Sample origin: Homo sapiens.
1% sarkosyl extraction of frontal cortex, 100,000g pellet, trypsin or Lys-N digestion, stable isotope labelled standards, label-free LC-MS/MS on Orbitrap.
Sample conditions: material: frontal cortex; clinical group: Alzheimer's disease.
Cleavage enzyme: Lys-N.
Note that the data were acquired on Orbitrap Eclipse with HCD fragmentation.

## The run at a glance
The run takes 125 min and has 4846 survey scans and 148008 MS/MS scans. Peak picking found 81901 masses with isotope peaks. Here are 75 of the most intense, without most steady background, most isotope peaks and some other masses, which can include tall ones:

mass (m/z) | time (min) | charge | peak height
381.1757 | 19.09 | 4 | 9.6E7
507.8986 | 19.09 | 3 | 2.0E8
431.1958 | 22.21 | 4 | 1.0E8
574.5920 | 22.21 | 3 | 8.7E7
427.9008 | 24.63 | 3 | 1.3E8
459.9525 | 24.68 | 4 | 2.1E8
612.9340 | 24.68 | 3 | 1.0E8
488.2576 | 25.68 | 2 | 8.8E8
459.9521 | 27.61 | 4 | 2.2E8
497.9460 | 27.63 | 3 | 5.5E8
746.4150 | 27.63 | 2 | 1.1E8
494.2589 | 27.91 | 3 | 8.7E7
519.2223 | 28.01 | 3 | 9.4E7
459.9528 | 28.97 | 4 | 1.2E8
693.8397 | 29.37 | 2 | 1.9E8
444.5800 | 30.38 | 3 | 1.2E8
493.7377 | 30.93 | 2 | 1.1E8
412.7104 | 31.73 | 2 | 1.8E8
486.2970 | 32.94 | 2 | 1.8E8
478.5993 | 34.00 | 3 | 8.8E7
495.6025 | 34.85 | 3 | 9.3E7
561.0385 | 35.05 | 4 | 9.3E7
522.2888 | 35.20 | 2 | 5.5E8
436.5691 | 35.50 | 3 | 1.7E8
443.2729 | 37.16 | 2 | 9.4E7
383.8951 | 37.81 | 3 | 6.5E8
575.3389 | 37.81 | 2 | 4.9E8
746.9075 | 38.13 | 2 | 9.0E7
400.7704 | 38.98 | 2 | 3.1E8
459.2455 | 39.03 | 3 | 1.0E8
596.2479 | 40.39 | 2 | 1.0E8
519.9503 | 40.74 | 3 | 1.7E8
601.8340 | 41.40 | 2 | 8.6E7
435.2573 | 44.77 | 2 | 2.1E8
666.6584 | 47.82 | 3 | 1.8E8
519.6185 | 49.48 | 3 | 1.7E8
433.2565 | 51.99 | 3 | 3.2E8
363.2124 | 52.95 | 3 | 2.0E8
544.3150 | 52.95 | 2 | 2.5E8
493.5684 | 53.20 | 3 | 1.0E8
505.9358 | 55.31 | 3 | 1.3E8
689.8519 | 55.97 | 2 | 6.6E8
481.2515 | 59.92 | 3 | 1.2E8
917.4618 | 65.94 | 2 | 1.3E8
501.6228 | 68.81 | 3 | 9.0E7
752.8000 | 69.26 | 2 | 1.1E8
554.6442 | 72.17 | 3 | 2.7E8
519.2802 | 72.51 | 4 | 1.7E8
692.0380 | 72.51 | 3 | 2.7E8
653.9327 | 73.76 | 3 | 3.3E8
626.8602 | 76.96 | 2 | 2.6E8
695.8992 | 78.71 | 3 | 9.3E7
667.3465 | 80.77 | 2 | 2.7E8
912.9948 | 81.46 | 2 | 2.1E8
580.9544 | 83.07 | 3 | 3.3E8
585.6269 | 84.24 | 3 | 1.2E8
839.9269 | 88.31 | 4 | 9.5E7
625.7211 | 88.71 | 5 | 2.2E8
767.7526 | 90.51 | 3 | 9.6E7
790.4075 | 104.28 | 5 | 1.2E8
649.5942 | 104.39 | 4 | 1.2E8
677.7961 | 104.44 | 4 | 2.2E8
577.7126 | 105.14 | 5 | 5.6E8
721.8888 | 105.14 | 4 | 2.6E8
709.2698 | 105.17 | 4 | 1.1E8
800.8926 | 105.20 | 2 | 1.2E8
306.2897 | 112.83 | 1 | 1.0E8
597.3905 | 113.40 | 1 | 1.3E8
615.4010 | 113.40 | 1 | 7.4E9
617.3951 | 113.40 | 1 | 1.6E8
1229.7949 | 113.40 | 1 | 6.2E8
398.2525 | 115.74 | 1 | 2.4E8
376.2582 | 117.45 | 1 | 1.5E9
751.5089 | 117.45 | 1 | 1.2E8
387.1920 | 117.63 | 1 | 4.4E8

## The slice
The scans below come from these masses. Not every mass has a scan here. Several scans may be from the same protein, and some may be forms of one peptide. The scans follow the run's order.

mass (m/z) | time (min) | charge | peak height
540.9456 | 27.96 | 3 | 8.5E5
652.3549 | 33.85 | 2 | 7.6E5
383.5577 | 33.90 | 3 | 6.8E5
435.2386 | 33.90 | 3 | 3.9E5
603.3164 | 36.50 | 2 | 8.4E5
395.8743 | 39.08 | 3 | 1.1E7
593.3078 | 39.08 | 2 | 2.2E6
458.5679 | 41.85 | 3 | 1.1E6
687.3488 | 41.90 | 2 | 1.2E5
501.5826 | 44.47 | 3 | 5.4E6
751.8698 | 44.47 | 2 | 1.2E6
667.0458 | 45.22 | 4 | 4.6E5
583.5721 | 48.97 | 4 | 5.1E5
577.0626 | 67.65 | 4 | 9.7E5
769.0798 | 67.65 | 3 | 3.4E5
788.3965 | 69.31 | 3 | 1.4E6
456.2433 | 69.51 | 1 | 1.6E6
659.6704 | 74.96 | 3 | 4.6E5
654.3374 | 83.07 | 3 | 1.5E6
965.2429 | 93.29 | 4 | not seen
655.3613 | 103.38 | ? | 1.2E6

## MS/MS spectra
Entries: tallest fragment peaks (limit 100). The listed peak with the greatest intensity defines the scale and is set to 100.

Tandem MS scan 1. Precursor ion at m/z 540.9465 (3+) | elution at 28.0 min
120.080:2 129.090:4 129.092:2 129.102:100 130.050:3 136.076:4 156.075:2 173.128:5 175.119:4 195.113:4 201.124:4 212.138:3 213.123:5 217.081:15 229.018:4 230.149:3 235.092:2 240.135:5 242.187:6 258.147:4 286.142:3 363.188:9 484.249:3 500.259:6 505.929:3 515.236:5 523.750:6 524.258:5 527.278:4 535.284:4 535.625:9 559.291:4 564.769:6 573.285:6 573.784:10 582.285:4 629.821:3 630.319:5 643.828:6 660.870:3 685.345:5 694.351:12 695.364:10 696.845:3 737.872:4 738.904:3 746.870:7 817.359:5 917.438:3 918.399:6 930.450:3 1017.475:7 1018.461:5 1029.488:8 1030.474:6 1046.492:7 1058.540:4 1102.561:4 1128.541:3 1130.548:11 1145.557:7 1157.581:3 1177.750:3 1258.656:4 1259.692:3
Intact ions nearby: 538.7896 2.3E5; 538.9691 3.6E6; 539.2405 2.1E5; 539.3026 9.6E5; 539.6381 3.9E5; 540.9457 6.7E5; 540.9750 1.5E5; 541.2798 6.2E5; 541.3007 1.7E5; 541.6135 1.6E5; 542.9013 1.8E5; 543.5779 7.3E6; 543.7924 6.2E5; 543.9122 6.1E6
Marked peaks:
235.092: y2
363.188: y3
582.285: y10++
746.870: y13++
230.149: b2
917.438: b8
1046.492: b9
523.750: b9++
1145.557: b10
573.285: b10++
1258.656: b11
629.821: b11++
217.081: y2-H2O
573.784: y10-NH3++
737.872: y13-H2O++
212.138: b2-H2O
213.123: b2-NH3
515.236: b9-NH3++
1128.541: b10-NH3
564.769: b10-NH3++
Candidates:
1. KTVEMRDGEVIKES | 99%
Source protein: Glial fibrillary acidic protein (GFAP, P14136)

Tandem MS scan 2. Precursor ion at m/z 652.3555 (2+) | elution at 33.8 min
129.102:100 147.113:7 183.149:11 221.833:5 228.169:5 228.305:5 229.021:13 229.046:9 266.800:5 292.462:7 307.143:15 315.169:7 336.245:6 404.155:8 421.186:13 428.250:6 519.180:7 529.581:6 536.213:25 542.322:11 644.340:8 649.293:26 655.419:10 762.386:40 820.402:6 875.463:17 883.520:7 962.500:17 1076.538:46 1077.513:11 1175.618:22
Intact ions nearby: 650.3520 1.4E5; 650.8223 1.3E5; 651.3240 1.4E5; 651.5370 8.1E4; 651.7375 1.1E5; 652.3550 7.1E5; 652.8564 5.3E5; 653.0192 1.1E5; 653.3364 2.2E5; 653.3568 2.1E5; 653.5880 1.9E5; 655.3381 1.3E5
Marked peaks:
147.113: y1
307.143: y2
421.186: y3
536.213: y4
649.293: y5
762.386: y6
875.463: y7
962.500: y8
1076.538: y9
1175.618: y10
228.169: b2
542.322: b5
655.419: b6
883.520: b8
129.102: y1-H2O
404.155: y3-NH3
519.180: y4-NH3
428.250: internal NSII
Candidates:
1. KVNSIIIDNC(cam)K | 99%
Source protein: Adenylyl cyclase-associated protein 2 (CAP2, P40123)

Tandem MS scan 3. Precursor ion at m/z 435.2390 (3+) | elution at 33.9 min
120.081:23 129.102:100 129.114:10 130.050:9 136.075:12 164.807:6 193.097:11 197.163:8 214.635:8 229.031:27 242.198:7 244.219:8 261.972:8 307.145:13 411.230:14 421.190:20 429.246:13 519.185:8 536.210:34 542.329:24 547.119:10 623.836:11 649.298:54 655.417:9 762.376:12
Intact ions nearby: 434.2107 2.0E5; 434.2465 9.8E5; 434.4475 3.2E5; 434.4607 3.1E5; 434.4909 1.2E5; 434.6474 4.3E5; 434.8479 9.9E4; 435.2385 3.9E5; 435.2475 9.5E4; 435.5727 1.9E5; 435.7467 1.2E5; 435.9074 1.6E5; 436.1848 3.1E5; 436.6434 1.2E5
Same neutral mass as scan 2, in a different charge state and at about the same time. Recurring here: that scan's b5, b6, y2, y3, y4, y5 and y6.
Marked peaks:
307.145: y2
421.190: y3
536.210: y4
649.298: y5
762.376: y6
429.246: b4
542.329: b5
655.417: b6
129.102: y1-H2O
519.185: y4-NH3
411.230: b4-H2O
Candidates:
1. KVNSIIIDNC(cam)K | 99%
Source protein: Adenylyl cyclase-associated protein 2 (CAP2, P40123)

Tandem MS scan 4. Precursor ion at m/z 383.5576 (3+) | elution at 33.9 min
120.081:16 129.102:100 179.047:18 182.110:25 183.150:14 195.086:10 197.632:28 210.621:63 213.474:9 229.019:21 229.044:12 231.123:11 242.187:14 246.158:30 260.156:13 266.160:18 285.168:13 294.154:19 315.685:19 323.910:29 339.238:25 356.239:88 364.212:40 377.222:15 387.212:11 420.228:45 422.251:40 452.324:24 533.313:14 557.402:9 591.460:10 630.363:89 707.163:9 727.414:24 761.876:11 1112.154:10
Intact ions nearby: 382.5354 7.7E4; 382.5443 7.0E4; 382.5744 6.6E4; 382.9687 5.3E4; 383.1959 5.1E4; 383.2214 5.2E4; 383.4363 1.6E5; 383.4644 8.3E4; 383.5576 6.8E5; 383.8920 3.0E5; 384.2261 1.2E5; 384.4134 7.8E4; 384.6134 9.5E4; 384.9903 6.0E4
Marked peaks:
179.047: y1
420.228: y3
210.621: y3++
533.313: y4
630.363: y5
315.685: y5++
727.414: y6
364.212: y6++
266.160: b2
422.251: b4
260.156: b5++
195.086: internal HG
242.187: internal LK
294.154: internal HGV
339.238: internal PLK
452.324: internal PLKL
Candidates:
1. KHGVPPLKLC(cam) | 99%
Source protein: Golgi-associated plant pathogenesis-related protein 1 (GLIPR2, Q9H4G4)

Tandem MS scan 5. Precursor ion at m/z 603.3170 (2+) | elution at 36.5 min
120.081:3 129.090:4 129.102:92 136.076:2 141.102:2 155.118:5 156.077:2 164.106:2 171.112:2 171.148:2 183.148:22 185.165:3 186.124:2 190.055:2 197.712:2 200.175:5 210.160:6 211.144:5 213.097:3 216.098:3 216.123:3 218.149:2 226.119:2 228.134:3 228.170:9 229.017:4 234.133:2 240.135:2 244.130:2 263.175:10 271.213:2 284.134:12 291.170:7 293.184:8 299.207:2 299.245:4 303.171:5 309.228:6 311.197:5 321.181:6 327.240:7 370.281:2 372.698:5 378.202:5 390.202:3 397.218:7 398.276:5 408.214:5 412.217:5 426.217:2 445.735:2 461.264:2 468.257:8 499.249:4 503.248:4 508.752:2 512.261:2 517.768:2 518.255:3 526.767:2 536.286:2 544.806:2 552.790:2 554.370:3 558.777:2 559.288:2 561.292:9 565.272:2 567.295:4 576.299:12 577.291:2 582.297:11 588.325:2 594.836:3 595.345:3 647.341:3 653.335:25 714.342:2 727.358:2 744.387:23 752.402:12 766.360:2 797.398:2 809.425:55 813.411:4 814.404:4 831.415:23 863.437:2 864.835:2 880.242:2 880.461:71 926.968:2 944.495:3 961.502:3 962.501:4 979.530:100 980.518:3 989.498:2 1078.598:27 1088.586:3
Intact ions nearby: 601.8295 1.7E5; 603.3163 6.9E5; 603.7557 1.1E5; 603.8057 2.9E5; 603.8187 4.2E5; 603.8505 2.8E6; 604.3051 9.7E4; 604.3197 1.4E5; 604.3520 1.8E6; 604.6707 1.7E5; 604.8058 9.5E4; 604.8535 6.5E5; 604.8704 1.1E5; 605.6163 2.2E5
Marked peaks:
156.077: y1
284.134: y2
397.218: y3
863.437: y7
962.501: y8
244.130: b2
567.295: b5
809.425: b7
944.495: y8-H2O
226.119: b2-H2O
412.217: b4-H2O
Candidates:
1. KDVSHEIIQH | 60%
Source protein: E3 ubiquitin-protein ligase RBBP6 (RBBP6, Q7Z6E9), if the peptide is right

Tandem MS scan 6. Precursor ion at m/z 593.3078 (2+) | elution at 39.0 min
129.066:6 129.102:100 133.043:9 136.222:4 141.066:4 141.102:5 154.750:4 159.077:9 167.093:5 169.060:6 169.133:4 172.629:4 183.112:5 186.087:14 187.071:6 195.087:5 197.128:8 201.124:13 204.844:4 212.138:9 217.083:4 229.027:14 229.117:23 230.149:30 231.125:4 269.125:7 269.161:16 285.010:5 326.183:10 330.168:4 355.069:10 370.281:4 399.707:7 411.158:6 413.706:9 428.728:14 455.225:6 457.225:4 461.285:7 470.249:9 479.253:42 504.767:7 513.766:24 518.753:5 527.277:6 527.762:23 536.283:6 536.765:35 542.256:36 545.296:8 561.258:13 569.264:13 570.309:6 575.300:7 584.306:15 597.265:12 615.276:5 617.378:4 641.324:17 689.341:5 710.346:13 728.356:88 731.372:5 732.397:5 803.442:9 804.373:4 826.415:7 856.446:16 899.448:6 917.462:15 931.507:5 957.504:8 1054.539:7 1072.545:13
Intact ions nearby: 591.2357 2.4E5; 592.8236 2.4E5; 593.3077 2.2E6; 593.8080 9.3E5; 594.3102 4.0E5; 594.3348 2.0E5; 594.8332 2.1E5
Marked peaks:
269.161: y2
326.183: y3
455.225: y4
542.256: y5
641.324: y6
728.356: y7
856.446: y8
428.728: y8++
957.504: y9
479.253: y9++
1072.545: y10
536.765: y10++
229.117: b2
330.168: b3
545.296: b5
917.462: b9
527.762: b10++
710.346: y7-H2O
470.249: y9-H2O++
527.277: b5-H2O
899.448: b9-H2O
518.753: b10-H2O++
201.124: a2
584.306: p-H2O++
159.077: internal EG-CO
167.093: internal GH-CO
169.060: internal EG-H2O
187.071: internal EG
195.087: internal GH
212.138: internal TK-H2O
217.083: internal DT
230.149: internal TK
Candidates:
1. LDTKSVSEGHL | 99%
Source protein: Glial fibrillary acidic protein (GFAP, P14136)

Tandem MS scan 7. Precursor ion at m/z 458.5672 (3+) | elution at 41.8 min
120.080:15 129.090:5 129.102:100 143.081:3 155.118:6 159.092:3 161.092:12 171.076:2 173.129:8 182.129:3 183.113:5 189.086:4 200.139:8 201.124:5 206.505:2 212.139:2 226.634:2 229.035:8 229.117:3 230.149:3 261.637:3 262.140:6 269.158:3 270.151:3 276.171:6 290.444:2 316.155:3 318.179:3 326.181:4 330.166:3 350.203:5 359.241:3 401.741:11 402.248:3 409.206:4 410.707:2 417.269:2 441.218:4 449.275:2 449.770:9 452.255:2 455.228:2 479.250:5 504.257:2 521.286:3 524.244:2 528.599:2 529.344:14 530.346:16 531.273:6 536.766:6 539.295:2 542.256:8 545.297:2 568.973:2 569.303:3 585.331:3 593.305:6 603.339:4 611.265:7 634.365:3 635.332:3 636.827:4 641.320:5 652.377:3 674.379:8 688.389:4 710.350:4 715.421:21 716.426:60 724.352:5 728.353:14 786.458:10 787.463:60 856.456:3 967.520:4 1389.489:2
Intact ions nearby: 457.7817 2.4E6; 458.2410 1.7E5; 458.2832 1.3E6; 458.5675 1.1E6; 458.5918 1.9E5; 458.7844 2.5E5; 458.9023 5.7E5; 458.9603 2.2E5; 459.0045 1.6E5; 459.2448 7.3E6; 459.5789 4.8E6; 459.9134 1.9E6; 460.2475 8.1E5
Compared with scan 6, the neutral mass is about 188.08 Da heavier. Recurring here: that scan's y3, y4, y5, y6, y7, y8, y9++ and y10++.
Marked peaks:
269.158: y2
326.181: y3
455.228: y4
542.256: y5
641.320: y6
728.353: y7
856.456: y8
479.250: y9++
536.766: y10++
593.305: y11++
636.827: y12++
189.086: b2
524.244: y5-H2O
710.350: y7-H2O
171.076: b2-H2O
161.092: a2
Candidates:
1. TSLDTKSVSEGHL | 90%
Source protein: Glial fibrillary acidic protein (GFAP, P14136)

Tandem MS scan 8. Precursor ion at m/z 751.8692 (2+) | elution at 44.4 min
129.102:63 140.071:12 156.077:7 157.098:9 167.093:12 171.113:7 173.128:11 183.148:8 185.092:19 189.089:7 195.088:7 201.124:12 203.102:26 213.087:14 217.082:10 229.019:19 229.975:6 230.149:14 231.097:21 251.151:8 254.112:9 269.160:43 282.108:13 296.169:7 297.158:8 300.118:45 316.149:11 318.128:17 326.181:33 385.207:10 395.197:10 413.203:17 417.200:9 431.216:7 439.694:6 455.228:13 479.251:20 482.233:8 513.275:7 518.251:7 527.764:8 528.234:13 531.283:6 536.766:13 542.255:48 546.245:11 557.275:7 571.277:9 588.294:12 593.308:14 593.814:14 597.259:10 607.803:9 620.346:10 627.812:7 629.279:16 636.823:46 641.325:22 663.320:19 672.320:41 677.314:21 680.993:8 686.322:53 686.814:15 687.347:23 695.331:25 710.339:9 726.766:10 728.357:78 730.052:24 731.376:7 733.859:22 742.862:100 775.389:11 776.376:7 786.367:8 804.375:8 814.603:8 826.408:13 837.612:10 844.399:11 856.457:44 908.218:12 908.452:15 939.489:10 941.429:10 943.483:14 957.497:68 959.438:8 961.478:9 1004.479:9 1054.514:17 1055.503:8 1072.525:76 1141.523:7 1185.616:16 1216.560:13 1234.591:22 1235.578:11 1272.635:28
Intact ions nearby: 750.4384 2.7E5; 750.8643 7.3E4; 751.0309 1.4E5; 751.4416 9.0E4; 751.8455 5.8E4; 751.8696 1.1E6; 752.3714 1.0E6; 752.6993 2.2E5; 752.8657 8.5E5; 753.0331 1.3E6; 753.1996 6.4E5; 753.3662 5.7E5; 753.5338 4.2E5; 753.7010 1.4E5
Relative to scan 7, the neutral mass is about 129.04 Da heavier. Shared peaks include that scan's y5, y6, y7, y8, y9++, y10++, y11++ and y12++. Moved by the same mass: that scan's b2 to 318.128 (b3 here).
Marked peaks:
269.160: y2
326.181: y3
455.228: y4
542.255: y5
641.325: y6
728.357: y7
856.457: y8
957.497: y9
479.251: y9++
1072.525: y10
536.766: y10++
1185.616: y11
593.308: y11++
1272.635: y12
636.823: y12++
687.347: y13++
231.097: b2
318.128: b3
431.216: b4
546.245: b5
775.389: b7
961.478: b9
1234.591: b12
686.322: b13++
251.151: y2-H2O
710.339: y7-H2O
939.489: y9-H2O
1054.514: y10-H2O
1055.503: y10-NH3
527.764: y10-H2O++
627.812: y12-H2O++
213.087: b2-H2O
300.118: b3-H2O
413.203: b4-H2O
528.234: b5-H2O
629.279: b6-H2O
844.399: b8-H2O
943.483: b9-H2O
1216.560: b12-H2O
677.314: b13-H2O++
203.102: a2
742.862: p-H2O++
167.093: internal GH-CO
173.128: internal SL-CO
189.089: internal TS
195.088: internal GH
201.124: internal SL
217.082: internal DT
230.149: internal TK
316.149: internal SLD
417.200: internal TSLD
593.814: y11++ M+1
Candidates:
1. ETSLDTKSVSEGHL | 99%
Source protein: Glial fibrillary acidic protein (GFAP, P14136)

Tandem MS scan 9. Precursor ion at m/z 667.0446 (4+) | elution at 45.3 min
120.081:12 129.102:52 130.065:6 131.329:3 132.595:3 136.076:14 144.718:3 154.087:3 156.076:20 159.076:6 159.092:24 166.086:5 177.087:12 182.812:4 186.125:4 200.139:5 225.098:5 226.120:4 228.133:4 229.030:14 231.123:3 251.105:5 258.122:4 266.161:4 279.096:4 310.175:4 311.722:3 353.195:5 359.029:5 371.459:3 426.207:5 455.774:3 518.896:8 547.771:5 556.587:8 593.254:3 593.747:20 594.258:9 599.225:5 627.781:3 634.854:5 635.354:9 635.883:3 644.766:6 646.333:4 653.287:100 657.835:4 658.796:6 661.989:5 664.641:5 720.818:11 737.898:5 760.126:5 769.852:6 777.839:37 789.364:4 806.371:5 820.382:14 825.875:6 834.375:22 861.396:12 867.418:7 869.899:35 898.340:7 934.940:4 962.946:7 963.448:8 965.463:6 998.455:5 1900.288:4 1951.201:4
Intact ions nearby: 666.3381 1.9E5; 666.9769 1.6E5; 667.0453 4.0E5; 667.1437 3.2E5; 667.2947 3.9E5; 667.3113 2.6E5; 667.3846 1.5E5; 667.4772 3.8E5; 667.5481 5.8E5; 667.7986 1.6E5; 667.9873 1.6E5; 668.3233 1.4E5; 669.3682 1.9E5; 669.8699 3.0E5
Marked peaks:
177.087: y2
266.161: b2
353.195: b3
547.771: b10++
627.781: b11++
720.818: b13++
777.839: b14++
518.896: b14+++
834.375: b15++
556.587: b15+++
869.899: b16++
962.946: b17++
998.455: b18++
159.076: y2-H2O
825.875: b15-NH3++
861.396: b16-NH3++
136.076: immonium Y
159.092: immonium W
963.448: b17++ M+1
Candidates:
1. KHSPESSRGQC(cam)GENLAWASYDQTG | 90%
Source protein: Golgi-associated plant pathogenesis-related protein 1 (GLIPR2, Q9H4G4)

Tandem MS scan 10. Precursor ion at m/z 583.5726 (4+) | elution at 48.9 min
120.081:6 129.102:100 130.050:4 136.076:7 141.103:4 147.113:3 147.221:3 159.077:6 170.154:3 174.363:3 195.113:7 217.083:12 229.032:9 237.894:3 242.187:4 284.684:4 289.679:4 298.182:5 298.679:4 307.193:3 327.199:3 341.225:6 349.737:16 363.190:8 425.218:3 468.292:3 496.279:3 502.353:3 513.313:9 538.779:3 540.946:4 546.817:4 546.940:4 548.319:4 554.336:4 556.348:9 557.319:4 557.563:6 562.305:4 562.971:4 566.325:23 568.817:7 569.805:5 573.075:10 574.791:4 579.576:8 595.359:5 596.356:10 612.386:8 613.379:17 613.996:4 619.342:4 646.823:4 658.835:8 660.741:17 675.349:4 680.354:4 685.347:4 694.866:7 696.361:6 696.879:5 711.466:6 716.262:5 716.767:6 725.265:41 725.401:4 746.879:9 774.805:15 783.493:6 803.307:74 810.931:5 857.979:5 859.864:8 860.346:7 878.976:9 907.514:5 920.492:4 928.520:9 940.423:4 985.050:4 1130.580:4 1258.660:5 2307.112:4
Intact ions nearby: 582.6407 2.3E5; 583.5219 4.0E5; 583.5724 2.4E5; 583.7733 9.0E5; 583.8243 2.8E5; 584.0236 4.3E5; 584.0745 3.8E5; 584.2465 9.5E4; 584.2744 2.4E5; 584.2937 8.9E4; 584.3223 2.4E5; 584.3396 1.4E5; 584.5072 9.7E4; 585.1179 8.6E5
Against scan 1, the neutral mass is about 710.44 Da heavier. Shared peaks include that scan's y3 and y13++. Moved by the same mass, divided by the ion's charge: that scan's b9++ to 878.976 (b15++ here), b10++ to 928.520 (b16++ here), b11++ to 985.050 (b17++ here).
Marked peaks:
363.190: y3
646.823: y11++
696.361: y12++
746.879: y13++
810.931: y14++
540.946: y14+++
513.313: b4
612.386: b5
711.466: b6
878.976: b15++
928.520: b16++
619.342: b16+++
985.050: b17++
217.083: y2-H2O
557.319: y5-H2O
496.279: b4-NH3
595.359: b5-NH3
298.182: b5-NH3++
Candidates:
1. KRN(deam)IVVKTVEMRDGEVIKES | 85%
Source protein: Glial fibrillary acidic protein (GFAP, P14136)

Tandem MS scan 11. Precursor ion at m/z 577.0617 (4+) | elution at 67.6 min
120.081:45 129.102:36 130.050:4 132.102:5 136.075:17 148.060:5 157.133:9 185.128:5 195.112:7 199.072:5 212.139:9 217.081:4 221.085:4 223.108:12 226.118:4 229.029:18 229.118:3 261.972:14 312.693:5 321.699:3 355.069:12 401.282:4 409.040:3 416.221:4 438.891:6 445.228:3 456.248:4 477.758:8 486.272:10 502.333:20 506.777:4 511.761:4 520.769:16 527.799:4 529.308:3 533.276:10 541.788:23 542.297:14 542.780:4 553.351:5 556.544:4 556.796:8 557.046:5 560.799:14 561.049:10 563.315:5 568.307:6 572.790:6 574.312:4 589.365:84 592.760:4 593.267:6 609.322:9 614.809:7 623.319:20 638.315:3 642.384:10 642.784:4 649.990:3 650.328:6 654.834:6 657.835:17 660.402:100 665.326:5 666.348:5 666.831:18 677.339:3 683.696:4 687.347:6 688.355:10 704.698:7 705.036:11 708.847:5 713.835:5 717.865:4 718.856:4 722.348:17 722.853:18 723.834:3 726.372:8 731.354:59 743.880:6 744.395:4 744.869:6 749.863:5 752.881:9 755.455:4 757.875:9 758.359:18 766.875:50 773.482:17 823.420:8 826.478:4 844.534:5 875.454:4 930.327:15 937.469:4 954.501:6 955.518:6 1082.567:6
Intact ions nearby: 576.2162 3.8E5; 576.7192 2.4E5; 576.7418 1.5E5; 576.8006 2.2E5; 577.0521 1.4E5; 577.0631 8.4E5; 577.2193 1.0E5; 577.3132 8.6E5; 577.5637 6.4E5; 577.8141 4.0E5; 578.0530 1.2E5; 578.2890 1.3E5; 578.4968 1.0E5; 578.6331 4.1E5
Marked peaks:
132.102: y1
401.282: y3
502.333: y4
589.365: y5
660.402: y6
773.482: y7
726.372: y19+++
954.501: b8
477.758: b8++
1082.567: b9
541.788: b9++
623.319: b10++
666.831: b11++
731.354: b12++
766.875: b13++
823.420: b14++
321.699: y6-H2O++
226.118: b2-NH3
533.276: b9-NH3++
614.809: b10-NH3++
657.835: b11-H2O++
722.348: b12-H2O++
757.875: b13-H2O++
758.359: b13-NH3++
157.133: internal AL-CO
185.128: internal AL
199.072: internal SE-H2O
217.081: internal SE
416.221: internal ASTR
136.075: immonium Y
722.853: b12-H2O++ M+1
Candidates:
1. KNLNREAQQYSEALASTRIL | 99%
Source protein: Golgi-associated plant pathogenesis-related protein 1 (GLIPR2, Q9H4G4)

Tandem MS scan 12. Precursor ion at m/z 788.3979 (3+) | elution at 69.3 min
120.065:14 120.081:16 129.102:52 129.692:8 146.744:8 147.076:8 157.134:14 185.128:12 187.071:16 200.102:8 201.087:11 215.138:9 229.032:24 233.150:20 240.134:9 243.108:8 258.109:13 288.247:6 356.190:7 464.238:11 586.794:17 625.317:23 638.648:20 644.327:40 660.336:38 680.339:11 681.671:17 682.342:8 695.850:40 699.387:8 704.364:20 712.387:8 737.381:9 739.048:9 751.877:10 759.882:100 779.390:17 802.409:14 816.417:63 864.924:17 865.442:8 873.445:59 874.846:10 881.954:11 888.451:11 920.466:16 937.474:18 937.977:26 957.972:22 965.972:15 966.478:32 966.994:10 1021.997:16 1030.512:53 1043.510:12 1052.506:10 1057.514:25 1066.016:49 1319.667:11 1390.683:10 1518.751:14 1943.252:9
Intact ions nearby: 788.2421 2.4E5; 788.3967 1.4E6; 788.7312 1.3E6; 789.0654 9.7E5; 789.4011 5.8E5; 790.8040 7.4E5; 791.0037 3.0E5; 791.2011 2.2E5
Marked peaks:
120.065: y1
233.150: y2
586.794: b11++
1319.667: b12
660.336: b12++
1390.683: b13
695.850: b13++
1518.751: b14
759.882: b14++
816.417: b15++
873.445: b16++
937.474: b17++
965.972: b18++
1030.512: b19++
1066.016: b20++
215.138: y2-H2O
240.134: b2-H2O
864.924: b16-NH3++
1021.997: b19-NH3++
1057.514: b20-NH3++
157.134: internal AL-CO
185.128: internal AL
187.071: internal GE
200.102: internal AQ
201.087: internal EA
243.108: internal NQ
258.109: internal GEA
356.190: internal QLN
120.081: immonium F
937.977: b17++ M+1
966.478: b18++ M+1
Candidates:
1. KEESSPSRSALFAQLNQGEAIT | 99%
Source protein: Adenylyl cyclase-associated protein 2 (CAP2, P40123)

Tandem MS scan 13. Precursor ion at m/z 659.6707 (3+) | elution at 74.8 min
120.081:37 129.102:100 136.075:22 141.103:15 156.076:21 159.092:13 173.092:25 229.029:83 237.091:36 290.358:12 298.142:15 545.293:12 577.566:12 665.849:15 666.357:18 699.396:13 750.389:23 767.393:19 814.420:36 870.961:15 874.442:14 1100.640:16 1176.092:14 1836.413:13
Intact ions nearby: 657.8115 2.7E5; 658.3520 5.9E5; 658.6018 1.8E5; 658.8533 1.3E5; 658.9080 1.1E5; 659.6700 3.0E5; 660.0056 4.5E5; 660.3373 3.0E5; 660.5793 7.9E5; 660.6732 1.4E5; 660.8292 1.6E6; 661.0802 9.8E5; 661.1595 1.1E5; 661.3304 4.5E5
Marked peaks:
237.091: y2
874.442: b8
665.849: b12++
814.420: b15++
870.961: b16++
173.092: y2-CH4SO
298.142: internal EPA
159.092: immonium W
666.357: b12++ M+1
Candidates:
1. KTAWDGSKLITEPAEIM(ox)A | 60%
Source protein: Adenylyl cyclase-associated protein 2 (CAP2, P40123), if the peptide is right

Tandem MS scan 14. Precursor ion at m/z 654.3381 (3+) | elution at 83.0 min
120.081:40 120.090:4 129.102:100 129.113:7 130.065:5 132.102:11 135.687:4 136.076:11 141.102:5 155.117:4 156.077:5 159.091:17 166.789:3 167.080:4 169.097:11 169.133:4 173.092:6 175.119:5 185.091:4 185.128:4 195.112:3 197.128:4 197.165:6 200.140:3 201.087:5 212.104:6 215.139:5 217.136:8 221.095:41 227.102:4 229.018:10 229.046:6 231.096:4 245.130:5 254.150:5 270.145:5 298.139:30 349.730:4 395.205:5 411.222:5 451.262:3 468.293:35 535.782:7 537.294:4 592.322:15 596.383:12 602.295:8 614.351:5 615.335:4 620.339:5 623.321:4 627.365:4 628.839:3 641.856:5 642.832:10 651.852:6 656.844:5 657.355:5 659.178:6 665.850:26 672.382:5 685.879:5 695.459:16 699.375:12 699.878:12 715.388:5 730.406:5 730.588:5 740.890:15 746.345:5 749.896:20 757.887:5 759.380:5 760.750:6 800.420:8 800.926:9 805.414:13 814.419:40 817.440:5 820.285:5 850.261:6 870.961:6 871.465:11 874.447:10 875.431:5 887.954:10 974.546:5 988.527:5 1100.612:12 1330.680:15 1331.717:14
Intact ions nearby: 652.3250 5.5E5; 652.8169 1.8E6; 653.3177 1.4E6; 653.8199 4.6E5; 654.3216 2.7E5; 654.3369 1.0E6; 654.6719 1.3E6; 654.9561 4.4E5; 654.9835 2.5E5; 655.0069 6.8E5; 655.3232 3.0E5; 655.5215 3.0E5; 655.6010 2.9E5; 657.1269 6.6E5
Marked peaks:
221.095: y2
651.852: y12++
602.295: b5
746.345: b7
874.447: b8
1100.612: b10
1330.680: b12
665.850: b12++
749.896: b14++
814.419: b15++
870.961: b16++
592.322: b11-H2O++
656.844: b12-H2O++
740.890: b14-H2O++
805.414: b15-H2O++
298.139: internal EPA
411.222: internal PAEI
159.091: immonium W
871.465: b16++ M+1
Candidates:
1. KTAWDGSKLITEPAEIMA | 99%
Source protein: Adenylyl cyclase-associated protein 2 (CAP2, P40123)

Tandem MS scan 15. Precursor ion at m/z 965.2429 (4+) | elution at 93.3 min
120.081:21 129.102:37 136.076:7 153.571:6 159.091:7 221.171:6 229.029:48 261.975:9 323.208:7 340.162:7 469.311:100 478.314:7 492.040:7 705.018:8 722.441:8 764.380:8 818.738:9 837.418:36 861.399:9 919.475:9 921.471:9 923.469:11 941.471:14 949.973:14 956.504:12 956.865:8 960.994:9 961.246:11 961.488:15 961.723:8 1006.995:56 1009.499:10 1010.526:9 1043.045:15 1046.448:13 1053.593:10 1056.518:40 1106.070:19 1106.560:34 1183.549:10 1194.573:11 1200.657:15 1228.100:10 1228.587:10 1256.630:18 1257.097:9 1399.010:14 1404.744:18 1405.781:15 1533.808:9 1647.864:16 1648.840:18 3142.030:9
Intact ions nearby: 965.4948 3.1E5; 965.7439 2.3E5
Marked peaks:
469.311: y4
1053.593: y9
1200.657: y10
1404.744: y12
1533.808: y13
1647.864: y14
837.418: b16++
921.471: b18++
949.973: b19++
1006.995: b20++
1056.518: b21++
1106.070: b22++
818.738: b24+++
129.102: y1-H2O
941.471: b19-NH3++
960.994: p-NH3++++
323.208: internal PPK
340.162: internal PAGN
120.081: immonium F
136.076: immonium Y
961.246: p-NH3++++ M+1
Candidates:
1. KASASDGSSFVVARYFPAGNVVNEGFFEENVLPPKK | 90%
Source protein: Golgi-associated plant pathogenesis-related protein 1 (GLIPR2, Q9H4G4)

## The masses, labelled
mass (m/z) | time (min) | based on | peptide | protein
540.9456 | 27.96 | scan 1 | KTVEMRDGEVIKES | GFAP
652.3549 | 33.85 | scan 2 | KVNSIIIDNC(cam)K | CAP2
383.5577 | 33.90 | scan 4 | KHGVPPLKLC(cam) | GLIPR2
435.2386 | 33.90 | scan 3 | KVNSIIIDNC(cam)K | CAP2
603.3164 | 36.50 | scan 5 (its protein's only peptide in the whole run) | KDVSHEIIQH (uncertain) | RBBP6, if the peptide is right (rests on one peptide)
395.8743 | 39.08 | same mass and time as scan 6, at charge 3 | LDTKSVSEGHL | GFAP
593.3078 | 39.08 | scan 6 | LDTKSVSEGHL | GFAP
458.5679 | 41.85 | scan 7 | TSLDTKSVSEGHL | GFAP
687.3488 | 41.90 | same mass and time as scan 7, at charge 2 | TSLDTKSVSEGHL | GFAP
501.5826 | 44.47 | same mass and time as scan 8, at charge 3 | ETSLDTKSVSEGHL | GFAP
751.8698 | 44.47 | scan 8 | ETSLDTKSVSEGHL | GFAP
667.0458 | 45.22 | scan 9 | KHSPESSRGQC(cam)GENLAWASYDQTG | GLIPR2
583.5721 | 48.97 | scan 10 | KRN(deam)IVVKTVEMRDGEVIKES | GFAP
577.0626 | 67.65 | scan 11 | KNLNREAQQYSEALASTRIL | GLIPR2
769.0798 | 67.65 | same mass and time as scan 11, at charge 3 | KNLNREAQQYSEALASTRIL | GLIPR2
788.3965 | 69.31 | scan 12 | KEESSPSRSALFAQLNQGEAIT | CAP2
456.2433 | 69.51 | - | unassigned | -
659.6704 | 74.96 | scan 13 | KTAWDGSKLITEPAEIM(ox)A (uncertain) | CAP2, if the peptide is right
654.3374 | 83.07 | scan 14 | KTAWDGSKLITEPAEIMA | CAP2
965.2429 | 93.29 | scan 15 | KASASDGSSFVVARYFPAGNVVNEGFFEENVLPPKK | GLIPR2
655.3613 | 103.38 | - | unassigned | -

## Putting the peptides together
- Scans 1, 6, 7, 8 and 10: 5 peptides of Glial fibrillary acidic protein (GFAP, P14136). These scans cover residues 391-424 of its 432 residues.
- Scans 2, 3, 12 and 14: 3 peptides of Adenylyl cyclase-associated protein 2 (CAP2, P40123). These scans cover residues 253-274, 369-379 and 460-477 of its 477 residues. Scan 13 may belong here too.
- Scans 4, 9, 11 and 15: 4 peptides of Golgi-associated plant pathogenesis-related protein 1 (GLIPR2, Q9H4G4). These scans cover residues 23-76 and 119-154 of its 154 residues.